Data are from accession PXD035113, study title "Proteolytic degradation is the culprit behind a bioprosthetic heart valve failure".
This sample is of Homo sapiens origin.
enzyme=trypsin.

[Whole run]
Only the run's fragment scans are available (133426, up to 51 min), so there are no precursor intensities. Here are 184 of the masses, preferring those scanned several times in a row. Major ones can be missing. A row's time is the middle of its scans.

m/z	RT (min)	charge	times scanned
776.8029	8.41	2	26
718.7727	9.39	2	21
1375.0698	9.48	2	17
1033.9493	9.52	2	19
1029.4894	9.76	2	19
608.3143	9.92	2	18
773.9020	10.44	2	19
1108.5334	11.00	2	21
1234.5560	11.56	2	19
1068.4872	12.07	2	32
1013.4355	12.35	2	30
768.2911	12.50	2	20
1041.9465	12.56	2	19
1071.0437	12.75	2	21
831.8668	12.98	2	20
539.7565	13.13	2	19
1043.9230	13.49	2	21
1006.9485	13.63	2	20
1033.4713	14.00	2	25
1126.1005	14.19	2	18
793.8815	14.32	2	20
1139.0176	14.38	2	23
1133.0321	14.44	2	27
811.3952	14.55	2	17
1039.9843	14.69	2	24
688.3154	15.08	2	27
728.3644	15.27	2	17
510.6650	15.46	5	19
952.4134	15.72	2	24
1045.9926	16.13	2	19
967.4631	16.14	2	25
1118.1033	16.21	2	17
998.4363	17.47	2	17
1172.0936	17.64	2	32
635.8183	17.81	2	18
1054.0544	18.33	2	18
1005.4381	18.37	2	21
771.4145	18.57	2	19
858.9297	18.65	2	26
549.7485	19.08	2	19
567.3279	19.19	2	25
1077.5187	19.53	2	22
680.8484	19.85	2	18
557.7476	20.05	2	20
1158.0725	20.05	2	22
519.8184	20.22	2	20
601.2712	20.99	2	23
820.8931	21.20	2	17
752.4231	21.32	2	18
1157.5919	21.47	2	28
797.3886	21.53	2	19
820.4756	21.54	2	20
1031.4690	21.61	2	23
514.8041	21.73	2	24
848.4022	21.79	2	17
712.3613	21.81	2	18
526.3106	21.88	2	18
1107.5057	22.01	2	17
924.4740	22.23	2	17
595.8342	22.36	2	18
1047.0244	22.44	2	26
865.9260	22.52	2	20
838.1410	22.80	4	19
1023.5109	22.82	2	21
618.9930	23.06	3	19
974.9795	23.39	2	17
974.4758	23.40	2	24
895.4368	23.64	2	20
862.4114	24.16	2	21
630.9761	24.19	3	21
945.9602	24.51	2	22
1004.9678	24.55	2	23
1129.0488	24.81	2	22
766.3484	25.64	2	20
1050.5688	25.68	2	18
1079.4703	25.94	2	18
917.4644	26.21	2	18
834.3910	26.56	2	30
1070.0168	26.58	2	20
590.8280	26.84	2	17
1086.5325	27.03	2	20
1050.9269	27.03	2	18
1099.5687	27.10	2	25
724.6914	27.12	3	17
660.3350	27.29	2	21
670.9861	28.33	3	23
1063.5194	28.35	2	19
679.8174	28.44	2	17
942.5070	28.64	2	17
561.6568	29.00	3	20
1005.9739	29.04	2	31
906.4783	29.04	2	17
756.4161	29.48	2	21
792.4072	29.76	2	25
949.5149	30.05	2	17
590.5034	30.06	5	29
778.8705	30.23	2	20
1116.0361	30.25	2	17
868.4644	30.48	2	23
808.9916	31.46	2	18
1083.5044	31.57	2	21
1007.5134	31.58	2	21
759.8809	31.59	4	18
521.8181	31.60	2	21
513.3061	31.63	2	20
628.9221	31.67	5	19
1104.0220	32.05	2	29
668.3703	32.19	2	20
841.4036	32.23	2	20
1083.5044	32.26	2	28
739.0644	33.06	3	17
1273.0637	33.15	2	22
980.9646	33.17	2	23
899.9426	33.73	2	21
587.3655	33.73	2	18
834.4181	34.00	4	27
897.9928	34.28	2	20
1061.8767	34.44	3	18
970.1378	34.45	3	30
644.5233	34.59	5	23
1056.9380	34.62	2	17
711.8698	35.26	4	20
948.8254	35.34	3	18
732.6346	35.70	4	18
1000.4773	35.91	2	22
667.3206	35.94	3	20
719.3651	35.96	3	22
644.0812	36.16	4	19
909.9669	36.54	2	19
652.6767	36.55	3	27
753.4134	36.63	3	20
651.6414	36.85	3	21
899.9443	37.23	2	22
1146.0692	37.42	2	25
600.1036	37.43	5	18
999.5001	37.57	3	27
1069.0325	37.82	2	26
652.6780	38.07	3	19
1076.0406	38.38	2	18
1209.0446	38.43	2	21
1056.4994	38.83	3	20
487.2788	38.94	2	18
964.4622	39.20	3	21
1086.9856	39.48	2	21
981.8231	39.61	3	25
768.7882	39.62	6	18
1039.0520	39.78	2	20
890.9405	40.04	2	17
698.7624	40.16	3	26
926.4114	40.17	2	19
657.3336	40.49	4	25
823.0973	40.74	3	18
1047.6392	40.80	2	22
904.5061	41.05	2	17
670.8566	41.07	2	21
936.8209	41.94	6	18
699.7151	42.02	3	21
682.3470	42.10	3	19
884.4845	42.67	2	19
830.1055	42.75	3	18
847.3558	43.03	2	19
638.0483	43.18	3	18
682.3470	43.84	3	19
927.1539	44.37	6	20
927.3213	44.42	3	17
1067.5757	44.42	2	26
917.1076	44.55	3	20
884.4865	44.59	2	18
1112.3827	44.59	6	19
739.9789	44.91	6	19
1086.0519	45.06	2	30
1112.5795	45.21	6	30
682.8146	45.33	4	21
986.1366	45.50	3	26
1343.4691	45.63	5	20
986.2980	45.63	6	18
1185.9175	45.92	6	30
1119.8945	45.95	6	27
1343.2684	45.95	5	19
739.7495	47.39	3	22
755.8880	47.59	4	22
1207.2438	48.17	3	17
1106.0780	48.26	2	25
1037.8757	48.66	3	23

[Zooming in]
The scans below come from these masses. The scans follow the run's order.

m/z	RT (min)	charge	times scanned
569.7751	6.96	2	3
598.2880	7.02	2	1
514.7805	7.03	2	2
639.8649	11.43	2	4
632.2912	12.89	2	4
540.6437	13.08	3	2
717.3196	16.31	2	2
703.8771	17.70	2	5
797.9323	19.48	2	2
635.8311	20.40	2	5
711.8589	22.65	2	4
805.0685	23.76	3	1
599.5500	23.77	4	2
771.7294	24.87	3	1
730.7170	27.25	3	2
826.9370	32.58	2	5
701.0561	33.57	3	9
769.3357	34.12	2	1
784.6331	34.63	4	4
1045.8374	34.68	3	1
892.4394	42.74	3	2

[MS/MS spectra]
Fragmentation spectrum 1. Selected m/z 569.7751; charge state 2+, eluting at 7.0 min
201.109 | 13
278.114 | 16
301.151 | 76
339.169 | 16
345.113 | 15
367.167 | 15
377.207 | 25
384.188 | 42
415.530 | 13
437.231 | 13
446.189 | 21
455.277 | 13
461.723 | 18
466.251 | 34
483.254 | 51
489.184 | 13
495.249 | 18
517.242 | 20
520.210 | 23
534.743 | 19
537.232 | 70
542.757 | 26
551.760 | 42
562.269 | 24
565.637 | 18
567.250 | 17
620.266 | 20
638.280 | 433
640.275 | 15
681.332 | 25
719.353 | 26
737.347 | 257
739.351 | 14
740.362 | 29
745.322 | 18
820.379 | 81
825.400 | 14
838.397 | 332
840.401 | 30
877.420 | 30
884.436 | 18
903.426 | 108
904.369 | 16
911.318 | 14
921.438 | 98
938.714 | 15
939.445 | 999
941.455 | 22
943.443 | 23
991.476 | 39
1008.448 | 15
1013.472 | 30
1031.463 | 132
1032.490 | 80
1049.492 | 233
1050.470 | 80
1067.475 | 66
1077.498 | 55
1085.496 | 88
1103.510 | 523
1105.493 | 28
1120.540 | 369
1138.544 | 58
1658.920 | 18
Peaks accounted for: b3+ 301.151; y3+ 377.207; b4-H2O+ 384.188; b5-H2O+ 483.254; y4-NH3+ 520.210; y4+ 537.232; y5-H2O+ 620.266; y5+ 638.280; y6+ 737.347; b7-NH3+ 745.322; y7-H2O+ 820.379; y7+ 838.397; y8-H2O+ 921.438; y8+ 939.445; y9-H2O+ 1049.492; y9-NH3+ 1050.470; p+ 1138.544
Hits:
- AQTTVTC[+57.0215]TEK, almost certain

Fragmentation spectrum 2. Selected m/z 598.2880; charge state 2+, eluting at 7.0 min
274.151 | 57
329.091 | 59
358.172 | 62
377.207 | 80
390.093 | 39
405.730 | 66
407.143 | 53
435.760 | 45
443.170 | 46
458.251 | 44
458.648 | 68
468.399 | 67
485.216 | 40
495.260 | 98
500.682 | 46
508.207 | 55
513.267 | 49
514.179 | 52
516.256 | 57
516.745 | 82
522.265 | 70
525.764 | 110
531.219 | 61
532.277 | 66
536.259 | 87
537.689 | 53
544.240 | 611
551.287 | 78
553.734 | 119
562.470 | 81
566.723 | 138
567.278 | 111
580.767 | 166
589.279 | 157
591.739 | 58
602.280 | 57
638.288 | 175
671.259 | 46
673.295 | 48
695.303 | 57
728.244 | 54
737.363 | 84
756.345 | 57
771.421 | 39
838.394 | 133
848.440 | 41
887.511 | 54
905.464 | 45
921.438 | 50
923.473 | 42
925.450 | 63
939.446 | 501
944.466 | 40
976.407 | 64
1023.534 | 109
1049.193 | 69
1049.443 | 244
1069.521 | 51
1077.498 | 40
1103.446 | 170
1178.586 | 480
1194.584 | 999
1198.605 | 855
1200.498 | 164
Against scan 1, the neutral mass is about 57.03 Da heavier. Shared peaks include scan 1's y3+, y5+, y6+, y7+ and y8+. Shifted by that mass: that scan's b3+ to 358.172.
Peaks accounted for: b3+ 358.172; y3+ 377.207; p-H2O++ 589.279; y5+ 638.288; y6+ 737.363; y7+ 838.394; y8-H2O+ 921.438; y8+ 939.446; b9+ 1049.443
Hits:
- [+57.0215]-AQTTVTC[+57.0215]TEK, more likely than not

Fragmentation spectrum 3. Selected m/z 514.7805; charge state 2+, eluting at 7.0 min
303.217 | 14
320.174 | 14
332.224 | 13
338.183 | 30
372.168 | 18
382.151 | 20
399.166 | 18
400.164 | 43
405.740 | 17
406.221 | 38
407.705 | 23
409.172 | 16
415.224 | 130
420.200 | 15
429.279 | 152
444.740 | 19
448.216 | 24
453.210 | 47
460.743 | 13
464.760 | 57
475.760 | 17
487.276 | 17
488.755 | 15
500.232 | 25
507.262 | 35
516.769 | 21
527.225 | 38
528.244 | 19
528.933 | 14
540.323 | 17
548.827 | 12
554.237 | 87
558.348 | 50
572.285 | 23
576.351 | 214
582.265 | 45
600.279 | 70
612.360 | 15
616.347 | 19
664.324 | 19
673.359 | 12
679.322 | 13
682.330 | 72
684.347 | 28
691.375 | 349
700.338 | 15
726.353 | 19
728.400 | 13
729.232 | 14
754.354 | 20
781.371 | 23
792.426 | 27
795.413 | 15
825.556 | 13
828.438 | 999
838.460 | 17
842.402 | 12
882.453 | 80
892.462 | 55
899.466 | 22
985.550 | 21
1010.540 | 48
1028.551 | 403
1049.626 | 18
Peaks accounted for: b3-H2O+ 320.174; b3+ 338.183; internal-HDF 400.164; y4+ 429.279; b4+ 453.210; a5+ 572.285; y5+ 576.351; b5-H2O+ 582.265; b5+ 600.279; b6-H2O+ 679.322; y6+ 691.375; a7+ 726.353; b7+ 754.354; y7+ 828.438; b8+ 882.453; p+ 1028.551
Hits:
- TVHDFPGKK, almost certain

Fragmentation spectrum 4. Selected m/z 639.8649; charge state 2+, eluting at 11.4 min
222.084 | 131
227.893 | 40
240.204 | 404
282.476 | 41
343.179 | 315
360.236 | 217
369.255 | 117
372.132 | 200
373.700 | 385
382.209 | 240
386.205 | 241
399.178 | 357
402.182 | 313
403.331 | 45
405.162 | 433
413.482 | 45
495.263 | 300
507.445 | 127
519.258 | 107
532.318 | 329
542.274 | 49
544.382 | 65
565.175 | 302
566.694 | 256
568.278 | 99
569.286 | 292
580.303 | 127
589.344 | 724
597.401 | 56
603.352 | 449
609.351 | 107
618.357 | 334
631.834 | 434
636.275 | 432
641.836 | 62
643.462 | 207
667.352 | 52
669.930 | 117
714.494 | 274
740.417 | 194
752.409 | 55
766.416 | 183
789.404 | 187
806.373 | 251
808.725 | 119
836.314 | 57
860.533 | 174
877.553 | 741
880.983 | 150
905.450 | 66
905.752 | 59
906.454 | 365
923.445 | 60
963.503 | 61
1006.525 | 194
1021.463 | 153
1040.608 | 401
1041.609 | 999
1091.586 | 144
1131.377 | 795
Peaks accounted for: b3+ 402.182; y5+ 544.382; y10++ 589.344; b5+ 636.275; y6+ 643.462; y7+ 714.494; b7+ 806.373; y8-NH3+ 860.533; y8+ 877.553; b8+ 905.450; y9+ 1040.608
Hits:
- THYYAVAVVKK, almost certain

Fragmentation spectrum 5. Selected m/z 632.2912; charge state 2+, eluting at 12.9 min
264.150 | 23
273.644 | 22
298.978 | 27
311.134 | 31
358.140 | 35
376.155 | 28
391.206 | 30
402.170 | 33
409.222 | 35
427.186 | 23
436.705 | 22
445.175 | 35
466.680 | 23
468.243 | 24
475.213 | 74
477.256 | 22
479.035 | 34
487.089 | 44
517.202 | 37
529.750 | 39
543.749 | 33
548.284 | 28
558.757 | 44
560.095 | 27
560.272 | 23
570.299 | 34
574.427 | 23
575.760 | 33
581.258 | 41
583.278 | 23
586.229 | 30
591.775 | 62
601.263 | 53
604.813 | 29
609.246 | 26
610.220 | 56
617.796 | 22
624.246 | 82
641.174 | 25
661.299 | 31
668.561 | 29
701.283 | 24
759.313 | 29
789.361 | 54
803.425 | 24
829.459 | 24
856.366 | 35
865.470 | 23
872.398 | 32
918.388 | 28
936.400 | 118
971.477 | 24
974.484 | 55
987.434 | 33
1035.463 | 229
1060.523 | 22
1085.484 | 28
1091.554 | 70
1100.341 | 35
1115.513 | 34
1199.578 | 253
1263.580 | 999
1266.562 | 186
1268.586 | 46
Peaks accounted for: y3-H2O+ 391.206; y3+ 409.222; b4+ 475.213; y9-CH4SO++ 543.749; y9++ 575.760; y5+ 661.299; b6-NH3+ 701.283; y6+ 789.361; y7-CH4SO+ 872.398; y7-H2O+ 918.388; y7+ 936.400; y8+ 1035.463; p+ 1263.580
Hits:
- LDVM[+15.9949]QDHFSR, almost certain

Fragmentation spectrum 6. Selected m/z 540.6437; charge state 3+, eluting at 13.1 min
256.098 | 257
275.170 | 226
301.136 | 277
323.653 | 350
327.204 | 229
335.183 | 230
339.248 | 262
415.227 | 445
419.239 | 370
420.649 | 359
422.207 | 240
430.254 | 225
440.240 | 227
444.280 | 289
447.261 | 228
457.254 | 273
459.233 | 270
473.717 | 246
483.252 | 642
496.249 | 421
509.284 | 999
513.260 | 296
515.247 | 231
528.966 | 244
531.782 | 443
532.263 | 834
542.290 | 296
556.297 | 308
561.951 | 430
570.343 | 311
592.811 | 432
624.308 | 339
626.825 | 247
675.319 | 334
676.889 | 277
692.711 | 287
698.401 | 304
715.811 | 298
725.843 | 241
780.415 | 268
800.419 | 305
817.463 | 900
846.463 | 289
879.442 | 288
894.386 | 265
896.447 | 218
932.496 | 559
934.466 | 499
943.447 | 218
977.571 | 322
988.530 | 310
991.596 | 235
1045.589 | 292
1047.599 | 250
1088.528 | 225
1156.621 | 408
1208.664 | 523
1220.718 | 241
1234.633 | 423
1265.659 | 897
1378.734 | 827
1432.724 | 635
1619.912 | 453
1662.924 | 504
Peaks accounted for: y3+ 275.170; y5-NH3+ 515.247; y5+ 532.263; y8-H2O+ 800.419; y9+ 932.496; y12+ 1265.659; y13+ 1378.734; p+ 1619.912
Hits:
- KILGYINTGKQEGAK, highly likely

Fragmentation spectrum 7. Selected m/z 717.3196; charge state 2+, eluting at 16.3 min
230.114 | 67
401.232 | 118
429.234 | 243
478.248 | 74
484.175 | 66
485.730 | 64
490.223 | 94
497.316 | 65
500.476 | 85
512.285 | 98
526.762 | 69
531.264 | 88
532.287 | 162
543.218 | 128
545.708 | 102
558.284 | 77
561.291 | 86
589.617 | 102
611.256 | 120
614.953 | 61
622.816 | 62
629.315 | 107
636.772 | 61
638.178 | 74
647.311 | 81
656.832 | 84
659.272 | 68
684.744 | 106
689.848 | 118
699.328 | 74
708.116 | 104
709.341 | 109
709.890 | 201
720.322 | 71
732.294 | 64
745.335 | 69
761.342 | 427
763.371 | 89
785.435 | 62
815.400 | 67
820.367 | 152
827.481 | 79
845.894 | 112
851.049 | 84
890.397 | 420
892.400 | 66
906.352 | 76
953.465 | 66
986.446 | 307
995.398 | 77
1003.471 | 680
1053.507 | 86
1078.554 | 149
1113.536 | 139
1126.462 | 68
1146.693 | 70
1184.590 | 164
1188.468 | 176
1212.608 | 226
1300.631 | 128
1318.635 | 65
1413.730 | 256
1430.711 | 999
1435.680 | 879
Peaks accounted for: y7+ 647.311; b6+ 659.272; y9+ 890.397; b12+ 1188.468
Hits:
- GEYPPDQESGGAAR, about even

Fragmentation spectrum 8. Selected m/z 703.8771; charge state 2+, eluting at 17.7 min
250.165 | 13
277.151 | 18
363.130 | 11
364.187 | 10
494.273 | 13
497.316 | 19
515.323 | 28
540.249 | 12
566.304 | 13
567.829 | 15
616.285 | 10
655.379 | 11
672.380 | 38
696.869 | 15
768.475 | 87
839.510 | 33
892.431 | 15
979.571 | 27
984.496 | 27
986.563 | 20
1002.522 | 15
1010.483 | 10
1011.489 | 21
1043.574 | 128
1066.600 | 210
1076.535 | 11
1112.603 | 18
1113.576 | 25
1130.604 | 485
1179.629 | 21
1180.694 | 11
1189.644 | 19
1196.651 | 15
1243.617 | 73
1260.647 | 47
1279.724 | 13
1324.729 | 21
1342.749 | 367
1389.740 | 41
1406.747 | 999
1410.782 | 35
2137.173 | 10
Peaks accounted for: b2+ 277.151; b3+ 364.187; y5-H2O+ 497.316; y5+ 515.323; y7+ 768.475; y8+ 839.510; b8+ 892.431; y10-CH4SO+ 979.571; y9+ 986.563; y10+ 1043.574; y11-CH4SO+ 1066.600; b10+ 1076.535; y11-H2O+ 1112.603; y11-NH3+ 1113.576; y11+ 1130.604; b12-CH4SO+ 1196.651; b12-NH3+ 1243.617; b12+ 1260.647; p+ 1406.747
Hits:
- YISGM[+15.9949]APRPSLAK, almost certain

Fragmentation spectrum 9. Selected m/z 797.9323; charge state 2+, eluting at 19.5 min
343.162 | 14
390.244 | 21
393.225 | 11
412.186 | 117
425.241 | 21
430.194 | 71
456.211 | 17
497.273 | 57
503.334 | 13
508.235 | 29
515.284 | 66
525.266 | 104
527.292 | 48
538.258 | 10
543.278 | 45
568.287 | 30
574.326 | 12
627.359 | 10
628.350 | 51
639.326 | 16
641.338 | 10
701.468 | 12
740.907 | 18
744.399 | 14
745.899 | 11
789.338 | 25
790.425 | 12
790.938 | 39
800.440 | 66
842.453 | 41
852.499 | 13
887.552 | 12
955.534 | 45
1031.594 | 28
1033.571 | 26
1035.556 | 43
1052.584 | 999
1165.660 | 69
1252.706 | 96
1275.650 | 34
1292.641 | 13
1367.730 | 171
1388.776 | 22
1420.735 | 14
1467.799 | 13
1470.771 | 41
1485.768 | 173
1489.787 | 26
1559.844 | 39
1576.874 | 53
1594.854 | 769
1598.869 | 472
Peaks accounted for: b3+ 343.162; y3+ 390.244; b4-H2O+ 412.186; internal-PLVD 425.241; b4+ 430.194; a5+ 515.284; b5-H2O+ 525.266; b5+ 543.278; y10-H2O++ 574.326; y5+ 628.350; y13++ 740.907; y7+ 842.453; b8+ 852.499; y8+ 955.534; y9-NH3+ 1035.556; y9+ 1052.584; y10+ 1165.660; y11+ 1252.706; b12+ 1292.641; y12+ 1367.730; b13+ 1420.735; p+ 1594.854
Hits:
- NLDSLPLVDTHSKR, almost certain

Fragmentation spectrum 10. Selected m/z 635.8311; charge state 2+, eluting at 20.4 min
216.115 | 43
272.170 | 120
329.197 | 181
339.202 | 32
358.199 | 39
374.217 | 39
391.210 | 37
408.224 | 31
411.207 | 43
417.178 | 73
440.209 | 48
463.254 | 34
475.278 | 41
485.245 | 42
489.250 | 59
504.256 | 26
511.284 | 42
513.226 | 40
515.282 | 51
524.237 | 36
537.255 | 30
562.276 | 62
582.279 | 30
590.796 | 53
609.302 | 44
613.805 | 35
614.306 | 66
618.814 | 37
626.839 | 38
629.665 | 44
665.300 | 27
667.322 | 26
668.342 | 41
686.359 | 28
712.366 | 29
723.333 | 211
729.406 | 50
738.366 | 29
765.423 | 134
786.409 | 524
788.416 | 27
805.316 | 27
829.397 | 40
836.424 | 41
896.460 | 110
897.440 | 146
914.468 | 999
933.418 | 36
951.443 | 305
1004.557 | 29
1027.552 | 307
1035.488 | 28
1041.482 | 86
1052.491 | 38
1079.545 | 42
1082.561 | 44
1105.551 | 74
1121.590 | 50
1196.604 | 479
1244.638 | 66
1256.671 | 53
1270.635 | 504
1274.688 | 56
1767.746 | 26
Peaks accounted for: a1+ 216.115; y2+ 272.170; a2+ 329.197; b3+ 485.245; y6-NH3+ 712.366; y7+ 786.409; y8-H2O+ 896.460; y8-NH3+ 897.440; y8+ 914.468; y9+ 1027.552
Hits:
- [+57.0215]-WLQGSQELPR, about even

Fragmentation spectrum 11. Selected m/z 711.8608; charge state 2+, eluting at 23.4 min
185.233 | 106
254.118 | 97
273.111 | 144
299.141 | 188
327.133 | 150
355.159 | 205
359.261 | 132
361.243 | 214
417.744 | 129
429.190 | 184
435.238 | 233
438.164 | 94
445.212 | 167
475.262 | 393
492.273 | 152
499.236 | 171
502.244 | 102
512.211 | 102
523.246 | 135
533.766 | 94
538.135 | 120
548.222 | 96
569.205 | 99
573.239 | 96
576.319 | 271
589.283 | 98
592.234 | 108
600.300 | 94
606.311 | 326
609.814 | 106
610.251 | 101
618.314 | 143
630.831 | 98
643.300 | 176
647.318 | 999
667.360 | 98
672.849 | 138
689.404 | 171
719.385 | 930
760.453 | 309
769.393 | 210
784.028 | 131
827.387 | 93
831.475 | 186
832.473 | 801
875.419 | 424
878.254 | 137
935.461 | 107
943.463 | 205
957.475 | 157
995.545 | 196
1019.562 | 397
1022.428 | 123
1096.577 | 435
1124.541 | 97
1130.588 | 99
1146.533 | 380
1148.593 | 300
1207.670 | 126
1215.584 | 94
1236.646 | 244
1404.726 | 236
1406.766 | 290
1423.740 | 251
Peaks accounted for: a2+ 299.141; b2+ 327.133; y4+ 475.262; b4-H2O+ 573.239; y5-NH3+ 589.283; y5+ 606.311; y6+ 719.385; y7+ 832.473; y8+ 995.545; y9+ 1096.577
Hits:
- YYTYLIMN[+0.9840]KGR, about even

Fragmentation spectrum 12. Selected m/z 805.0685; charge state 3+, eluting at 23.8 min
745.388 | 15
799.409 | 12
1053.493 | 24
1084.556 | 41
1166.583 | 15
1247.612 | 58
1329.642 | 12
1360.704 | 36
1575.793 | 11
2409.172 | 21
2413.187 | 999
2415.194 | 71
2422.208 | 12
Peaks accounted for: y10+ 1053.493; b9+ 1084.556; y11+ 1166.583; b10+ 1247.612; y12+ 1329.642; b11+ 1360.704; b13+ 1575.793; p+ 2413.187
Hits:
- RLIDQYGTHYLQSGSLGGEYR, about even

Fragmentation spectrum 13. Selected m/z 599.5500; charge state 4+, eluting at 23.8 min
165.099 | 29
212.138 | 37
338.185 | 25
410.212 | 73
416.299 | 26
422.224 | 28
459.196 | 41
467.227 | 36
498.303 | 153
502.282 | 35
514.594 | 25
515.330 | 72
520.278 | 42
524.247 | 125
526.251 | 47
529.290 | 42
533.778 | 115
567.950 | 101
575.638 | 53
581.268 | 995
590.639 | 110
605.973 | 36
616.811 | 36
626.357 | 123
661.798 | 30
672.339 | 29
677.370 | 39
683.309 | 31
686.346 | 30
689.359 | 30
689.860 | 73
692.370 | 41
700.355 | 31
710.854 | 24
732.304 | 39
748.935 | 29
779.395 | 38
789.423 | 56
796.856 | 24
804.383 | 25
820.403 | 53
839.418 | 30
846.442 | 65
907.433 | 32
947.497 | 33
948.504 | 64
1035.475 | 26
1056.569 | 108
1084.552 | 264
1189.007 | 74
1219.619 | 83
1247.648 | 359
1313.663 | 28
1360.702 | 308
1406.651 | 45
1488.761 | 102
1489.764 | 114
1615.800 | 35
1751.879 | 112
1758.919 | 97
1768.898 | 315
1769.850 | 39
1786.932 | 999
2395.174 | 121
Peaks accounted for: y2+ 338.185; internal-YGTH 459.196; y3+ 467.227; b4+ 498.303; y4+ 524.247; b9-H2O++ 533.778; b15+++ 567.950; y5+ 581.268; b5+ 626.357; b11-NH3++ 672.339; b13++ 779.395; b6+ 789.423; y8-H2O+ 820.403; b7+ 846.442; y9+ 907.433; b8+ 947.497; y10+ 1035.475; b9+ 1084.552; b11+ 1360.702; b12+ 1488.761; b12+ M+1 1489.764; y16+ 1769.850; p+ 2395.174
Hits:
- RLIDQYGTHYLQS[-18.0106]GSLGGEYR, about even
- RLIDQYGTHYLQSGS[-18.0106]LGGEYR, less likely
Localization is not certain.

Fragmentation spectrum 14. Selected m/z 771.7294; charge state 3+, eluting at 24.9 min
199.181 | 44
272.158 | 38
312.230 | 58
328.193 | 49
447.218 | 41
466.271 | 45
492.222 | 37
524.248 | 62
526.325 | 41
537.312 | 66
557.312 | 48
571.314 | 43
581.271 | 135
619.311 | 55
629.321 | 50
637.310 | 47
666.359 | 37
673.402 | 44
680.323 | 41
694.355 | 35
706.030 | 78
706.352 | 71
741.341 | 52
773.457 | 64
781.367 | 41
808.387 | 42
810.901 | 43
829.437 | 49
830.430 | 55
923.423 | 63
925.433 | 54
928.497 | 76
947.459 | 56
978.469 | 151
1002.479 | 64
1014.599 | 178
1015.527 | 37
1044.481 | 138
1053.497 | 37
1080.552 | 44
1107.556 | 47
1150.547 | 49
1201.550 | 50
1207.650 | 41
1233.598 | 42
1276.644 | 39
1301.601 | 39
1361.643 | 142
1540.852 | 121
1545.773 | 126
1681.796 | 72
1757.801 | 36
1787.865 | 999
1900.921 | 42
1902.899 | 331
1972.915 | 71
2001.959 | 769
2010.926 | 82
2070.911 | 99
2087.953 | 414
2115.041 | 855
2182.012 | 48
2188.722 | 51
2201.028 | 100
Peaks accounted for: b3+ 312.230; y3+ 466.271; b5+ 526.325; y4+ 537.312; y5+ 666.359; y7+ 928.497; y8+ 1015.527; y19++ 1107.556; y15+ 1787.865; y16+ 1902.899; y17+ 2001.959; y18+ 2115.041
Hits:
- VVIVDPETGKEMSVYEAYRK, almost certain

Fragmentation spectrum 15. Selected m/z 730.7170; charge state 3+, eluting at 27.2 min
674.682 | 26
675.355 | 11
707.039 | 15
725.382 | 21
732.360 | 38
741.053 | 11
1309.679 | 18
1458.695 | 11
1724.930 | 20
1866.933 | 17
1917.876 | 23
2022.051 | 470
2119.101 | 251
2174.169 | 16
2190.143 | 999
Peaks accounted for: b14-NH3++ 675.355; y20+++ 707.039; y11+ 1309.679; y19+ 2022.051; y20+ 2119.101; p+ 2190.143
Hits:
- APPSGGPGFLSIERPDSRPPR, less likely

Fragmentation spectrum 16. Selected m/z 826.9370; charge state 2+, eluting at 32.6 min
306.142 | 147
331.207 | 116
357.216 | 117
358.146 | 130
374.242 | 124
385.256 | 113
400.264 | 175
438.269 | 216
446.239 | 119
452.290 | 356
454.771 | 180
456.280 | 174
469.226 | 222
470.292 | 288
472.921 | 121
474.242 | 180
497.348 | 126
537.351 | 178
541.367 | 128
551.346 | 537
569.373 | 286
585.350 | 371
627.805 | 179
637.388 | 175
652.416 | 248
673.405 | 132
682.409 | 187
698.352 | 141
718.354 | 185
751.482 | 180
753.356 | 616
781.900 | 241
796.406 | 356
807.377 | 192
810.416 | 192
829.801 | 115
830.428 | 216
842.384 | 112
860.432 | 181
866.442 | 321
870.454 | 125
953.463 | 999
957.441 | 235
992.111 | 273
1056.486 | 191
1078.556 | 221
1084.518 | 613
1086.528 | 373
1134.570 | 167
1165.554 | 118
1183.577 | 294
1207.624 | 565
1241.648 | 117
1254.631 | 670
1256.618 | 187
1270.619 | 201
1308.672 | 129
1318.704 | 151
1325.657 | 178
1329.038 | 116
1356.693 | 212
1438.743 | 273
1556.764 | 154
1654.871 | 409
Peaks accounted for: b5-H2O+ 452.290; b5+ 470.292; b6-H2O+ 551.346; b6+ 569.373; y11++ 627.805; b7-H2O+ 682.409; y6+ 753.356; y7+ 866.442; y8+ 953.463; y9+ 1084.518; y10-H2O+ 1165.554; y10+ 1183.577; y11+ 1254.631; y12+ 1325.657; y13+ 1438.743
Hits:
- TLLAAVMSLPEEHNK, almost certain

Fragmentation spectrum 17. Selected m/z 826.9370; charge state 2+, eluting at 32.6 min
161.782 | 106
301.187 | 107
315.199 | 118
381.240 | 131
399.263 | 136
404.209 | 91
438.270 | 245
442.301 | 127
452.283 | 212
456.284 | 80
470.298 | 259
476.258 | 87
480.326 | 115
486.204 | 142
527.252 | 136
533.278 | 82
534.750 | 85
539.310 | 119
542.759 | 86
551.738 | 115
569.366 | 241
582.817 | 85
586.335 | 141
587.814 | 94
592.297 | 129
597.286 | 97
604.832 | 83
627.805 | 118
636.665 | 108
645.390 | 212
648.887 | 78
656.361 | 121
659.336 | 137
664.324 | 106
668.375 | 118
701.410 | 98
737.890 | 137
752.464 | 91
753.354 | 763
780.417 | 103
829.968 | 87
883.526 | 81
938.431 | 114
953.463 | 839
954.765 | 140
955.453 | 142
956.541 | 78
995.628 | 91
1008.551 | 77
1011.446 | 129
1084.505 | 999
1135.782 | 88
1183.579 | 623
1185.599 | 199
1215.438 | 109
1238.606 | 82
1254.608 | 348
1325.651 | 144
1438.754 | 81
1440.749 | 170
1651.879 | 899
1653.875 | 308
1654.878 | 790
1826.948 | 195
Same precursor as scan 16 and at about the same time. The peaks in common include scan 16's y6+, y8+, y9+, y10+, y11+, y11++, y12+ and y13+.
Peaks accounted for: b4+ 399.263; a5+ 442.301; b5-H2O+ 452.283; b5+ 470.298; y4+ 527.252; y9++ 542.759; b6+ 569.366; y10++ 592.297; y11++ 627.805; y6+ 753.354; y8+ 953.463; y9+ 1084.505; y10+ 1183.579; y11+ 1254.608; y12+ 1325.651; y13+ 1438.754
Hits:
- TLLAAVMSLPEEHNK, almost certain

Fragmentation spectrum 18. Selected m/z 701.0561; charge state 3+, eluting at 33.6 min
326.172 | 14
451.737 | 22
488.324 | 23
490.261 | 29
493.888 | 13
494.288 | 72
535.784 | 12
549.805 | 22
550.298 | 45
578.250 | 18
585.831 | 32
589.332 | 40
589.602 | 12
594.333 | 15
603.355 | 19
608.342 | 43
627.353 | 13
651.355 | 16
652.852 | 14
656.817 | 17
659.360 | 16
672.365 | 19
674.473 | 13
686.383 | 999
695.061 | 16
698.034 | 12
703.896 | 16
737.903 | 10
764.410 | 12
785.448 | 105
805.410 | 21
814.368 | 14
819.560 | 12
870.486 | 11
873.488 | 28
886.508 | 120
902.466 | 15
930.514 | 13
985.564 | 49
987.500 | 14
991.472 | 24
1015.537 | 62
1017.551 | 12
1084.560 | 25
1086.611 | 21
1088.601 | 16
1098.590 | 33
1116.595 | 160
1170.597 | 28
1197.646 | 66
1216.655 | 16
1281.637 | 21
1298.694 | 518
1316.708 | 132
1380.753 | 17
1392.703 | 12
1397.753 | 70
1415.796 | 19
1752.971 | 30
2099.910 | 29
Peaks accounted for: internal-DPI 326.172; b8++ 451.737; b4+ 488.324; y4+ 490.261; b10-H2O++ 549.805; b10-NH3++ 550.298; y5+ 589.332; b5+ 603.355; b11++ 608.342; b6-H2O+ 672.365; y6+ 686.383; p-H2O+++ 695.061; y7+ 785.448; b7+ 805.410; y8+ 886.508; b8+ 902.466; y9+ 985.564; b9+ 1015.537; y10+ 1086.611; a10+ 1088.601; b10-H2O+ 1098.590; b10+ 1116.595; b11-H2O+ 1197.646; b12-H2O+ 1298.694; b12+ 1316.708; b13-H2O+ 1397.753; b13+ 1415.796
Hits:
- VKLFDSDPITVTVPVEVSR, almost certain

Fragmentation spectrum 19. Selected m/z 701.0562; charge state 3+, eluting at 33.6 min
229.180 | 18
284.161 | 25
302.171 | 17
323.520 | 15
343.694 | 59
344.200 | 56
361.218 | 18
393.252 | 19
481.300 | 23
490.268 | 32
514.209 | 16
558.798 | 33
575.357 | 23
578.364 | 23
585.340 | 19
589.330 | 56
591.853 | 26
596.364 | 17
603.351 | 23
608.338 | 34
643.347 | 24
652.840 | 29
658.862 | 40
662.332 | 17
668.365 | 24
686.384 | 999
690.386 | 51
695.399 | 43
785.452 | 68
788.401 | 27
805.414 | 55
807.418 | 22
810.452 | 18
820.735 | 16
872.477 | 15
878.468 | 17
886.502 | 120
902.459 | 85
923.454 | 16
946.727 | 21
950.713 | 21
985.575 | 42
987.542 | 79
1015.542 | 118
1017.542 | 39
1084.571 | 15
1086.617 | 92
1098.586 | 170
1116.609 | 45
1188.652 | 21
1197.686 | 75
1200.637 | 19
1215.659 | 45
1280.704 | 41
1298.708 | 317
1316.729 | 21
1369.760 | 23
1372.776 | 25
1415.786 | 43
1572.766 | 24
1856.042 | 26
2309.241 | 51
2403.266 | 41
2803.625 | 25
The same precursor as scan 18 and at about the same time. Shared peaks include that scan's b13+, y4+, y5+, y6+, y7+, y8+, y9+ and y10+.
Peaks accounted for: internal-TVT-H2O 284.161; internal-TVT 302.171; y6++ 343.694; y3+ 361.218; y4+ 490.268; b10++ 558.798; a5+ 575.357; b5-H2O+ 585.340; y5+ 589.330; b5+ 603.351; b11++ 608.338; b12++ 658.862; y6-H2O+ 668.365; y6+ 686.384; b6+ 690.386; y7+ 785.452; b7+ 805.414; y15++ 807.418; y8+ 886.502; b8+ 902.459; y9+ 985.575; b9+ 1015.542; y10+ 1086.617; b10-H2O+ 1098.586; b10+ 1116.609; b11+ 1215.659; b12-H2O+ 1298.708; b12+ 1316.729; b13+ 1415.786
Hits:
- VKLFDSDPITVTVPVEVSR, almost certain

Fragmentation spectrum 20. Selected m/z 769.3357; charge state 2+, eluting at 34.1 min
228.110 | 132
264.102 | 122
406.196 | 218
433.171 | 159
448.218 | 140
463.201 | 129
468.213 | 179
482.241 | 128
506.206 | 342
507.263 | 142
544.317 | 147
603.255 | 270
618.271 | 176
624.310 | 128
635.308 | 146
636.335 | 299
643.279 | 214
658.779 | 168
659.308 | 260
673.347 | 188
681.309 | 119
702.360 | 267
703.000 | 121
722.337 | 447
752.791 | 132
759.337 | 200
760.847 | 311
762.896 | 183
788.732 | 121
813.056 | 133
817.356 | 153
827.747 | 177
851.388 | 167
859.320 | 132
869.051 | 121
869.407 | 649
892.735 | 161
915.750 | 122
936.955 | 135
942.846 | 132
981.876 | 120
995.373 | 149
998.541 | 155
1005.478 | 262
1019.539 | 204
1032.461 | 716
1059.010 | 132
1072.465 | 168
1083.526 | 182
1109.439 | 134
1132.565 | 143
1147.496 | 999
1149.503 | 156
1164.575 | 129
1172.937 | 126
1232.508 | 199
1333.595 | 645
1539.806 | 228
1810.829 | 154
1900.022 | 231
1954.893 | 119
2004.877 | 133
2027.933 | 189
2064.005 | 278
Peaks accounted for: y4+ 406.196; b4+ 506.206; y6-NH3+ 618.271; y6+ 635.308; y11-NH3++ 658.779; y7+ 722.337; y8-H2O+ 851.388; y8+ 869.407; y9+ 1032.461; y10+ 1147.496; y11+ 1333.595
Hits:
- GFWDYFSQTSGDK, almost certain

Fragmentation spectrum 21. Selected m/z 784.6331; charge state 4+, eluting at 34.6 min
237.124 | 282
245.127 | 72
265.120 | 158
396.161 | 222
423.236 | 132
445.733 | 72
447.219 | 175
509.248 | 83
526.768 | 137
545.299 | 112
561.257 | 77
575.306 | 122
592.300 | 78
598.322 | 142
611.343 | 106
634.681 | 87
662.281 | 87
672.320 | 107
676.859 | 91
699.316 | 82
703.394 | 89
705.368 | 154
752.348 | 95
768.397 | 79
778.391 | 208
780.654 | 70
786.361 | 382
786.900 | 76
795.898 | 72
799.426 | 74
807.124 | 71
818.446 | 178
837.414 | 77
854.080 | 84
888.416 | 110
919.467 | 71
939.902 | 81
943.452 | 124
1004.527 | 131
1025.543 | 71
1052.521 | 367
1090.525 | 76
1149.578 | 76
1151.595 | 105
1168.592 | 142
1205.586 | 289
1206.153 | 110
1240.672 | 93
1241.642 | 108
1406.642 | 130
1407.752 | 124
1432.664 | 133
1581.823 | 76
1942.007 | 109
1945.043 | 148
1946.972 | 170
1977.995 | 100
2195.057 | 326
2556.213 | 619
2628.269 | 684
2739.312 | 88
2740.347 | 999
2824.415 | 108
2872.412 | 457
Peaks accounted for: a2+ 237.124; b2+ 265.120; b3+ 396.161; b4+ 509.248; y9++ 526.768; y5+ 575.306; y6+ 703.394; y9+ 1052.521; y10+ 1151.595; y19+ 2195.057; y22+ 2556.213; y24+ 2740.347
Hits:
- TYMLAFDVNDEKNWGLSVYADKPETTK, highly likely

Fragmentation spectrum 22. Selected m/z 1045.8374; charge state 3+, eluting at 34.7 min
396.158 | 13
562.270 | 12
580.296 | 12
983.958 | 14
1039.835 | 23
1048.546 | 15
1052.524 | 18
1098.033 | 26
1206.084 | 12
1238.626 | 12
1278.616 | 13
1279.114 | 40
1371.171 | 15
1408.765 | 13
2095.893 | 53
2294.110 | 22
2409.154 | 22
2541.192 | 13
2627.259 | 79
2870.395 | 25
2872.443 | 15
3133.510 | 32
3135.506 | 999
Peaks accounted for: b3+ 396.158; b5-H2O+ 562.270; b17-H2O++ 983.958; p-H2O+++ 1039.835; y9+ 1052.524; y19++ 1098.033; y11+ 1238.626; y22++ 1278.616; y20+ 2294.110; y21+ 2409.154; y23+ 2627.259; p+ 3135.506
Hits:
- TYMLAFDVNDEKNWGLSVYADKPETTK, highly likely

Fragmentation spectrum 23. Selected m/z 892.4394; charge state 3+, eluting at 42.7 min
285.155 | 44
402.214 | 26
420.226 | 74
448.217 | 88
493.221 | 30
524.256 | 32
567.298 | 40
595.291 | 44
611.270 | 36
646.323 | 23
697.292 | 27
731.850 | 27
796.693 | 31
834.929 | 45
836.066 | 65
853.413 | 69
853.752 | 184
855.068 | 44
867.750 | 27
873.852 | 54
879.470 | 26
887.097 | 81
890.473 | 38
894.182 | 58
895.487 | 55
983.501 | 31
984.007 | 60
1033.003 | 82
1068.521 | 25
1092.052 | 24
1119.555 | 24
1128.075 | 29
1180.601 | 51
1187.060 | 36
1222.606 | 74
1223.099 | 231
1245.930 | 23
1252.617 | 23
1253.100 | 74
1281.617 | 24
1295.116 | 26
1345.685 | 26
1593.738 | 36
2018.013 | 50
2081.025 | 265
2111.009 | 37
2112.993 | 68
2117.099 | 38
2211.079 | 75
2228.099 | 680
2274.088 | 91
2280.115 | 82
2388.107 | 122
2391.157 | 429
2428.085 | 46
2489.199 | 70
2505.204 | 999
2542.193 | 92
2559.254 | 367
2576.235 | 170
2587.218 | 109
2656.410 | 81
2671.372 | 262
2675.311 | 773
Peaks accounted for: b3+ 285.155; a4+ 420.226; b4+ 448.217; b5+ 595.291; y7-NH3+ 853.413; y15++ 890.473; y16++ 983.501; y16++ M+1 984.007; b18-NH3++ 1068.521; y10+ 1180.601; y19-H2O++ 1187.060; b20++ 1222.606; y20++ 1253.100; y17+ 2081.025; y18-NH3+ 2211.079; y18+ 2228.099; y19+ 2391.157; y20+ 2505.204; y21-NH3+ 2559.254; y21+ 2576.235; p+ 2675.311
Hits:
- VANYFDWISYHVGRPFISQYNV, highly likely

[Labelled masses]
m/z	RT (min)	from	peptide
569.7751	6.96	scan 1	AQTTVTC[+57.0215]TEK
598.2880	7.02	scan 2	[+57.0215]-AQTTVTC[+57.0215]TEK (uncertain)
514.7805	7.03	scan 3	TVHDFPGKK
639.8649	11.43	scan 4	THYYAVAVVKK
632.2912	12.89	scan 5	LDVM[+15.9949]QDHFSR
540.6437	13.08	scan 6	KILGYINTGKQEGAK
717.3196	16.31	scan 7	GEYPPDQESGGAAR (only a guess)
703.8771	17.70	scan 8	YISGM[+15.9949]APRPSLAK
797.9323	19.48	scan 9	NLDSLPLVDTHSKR
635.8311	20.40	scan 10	[+57.0215]-WLQGSQELPR (only a guess)
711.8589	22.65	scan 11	YYTYLIMN[+0.9840]KGR (only a guess)
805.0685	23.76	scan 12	RLIDQYGTHYLQSGSLGGEYR (uncertain)
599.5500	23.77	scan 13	RLIDQYGTHYLQS[-18.0106]GSLGGEYR (site uncertain)
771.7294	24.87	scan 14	VVIVDPETGKEMSVYEAYRK
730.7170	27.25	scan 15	APPSGGPGFLSIERPDSRPPR (only a guess)
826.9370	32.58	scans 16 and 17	TLLAAVMSLPEEHNK
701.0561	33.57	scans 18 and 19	VKLFDSDPITVTVPVEVSR
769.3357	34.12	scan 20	GFWDYFSQTSGDK
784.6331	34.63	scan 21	TYMLAFDVNDEKNWGLSVYADKPETTK
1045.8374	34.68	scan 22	TYMLAFDVNDEKNWGLSVYADKPETTK
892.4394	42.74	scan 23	VANYFDWISYHVGRPFISQYNV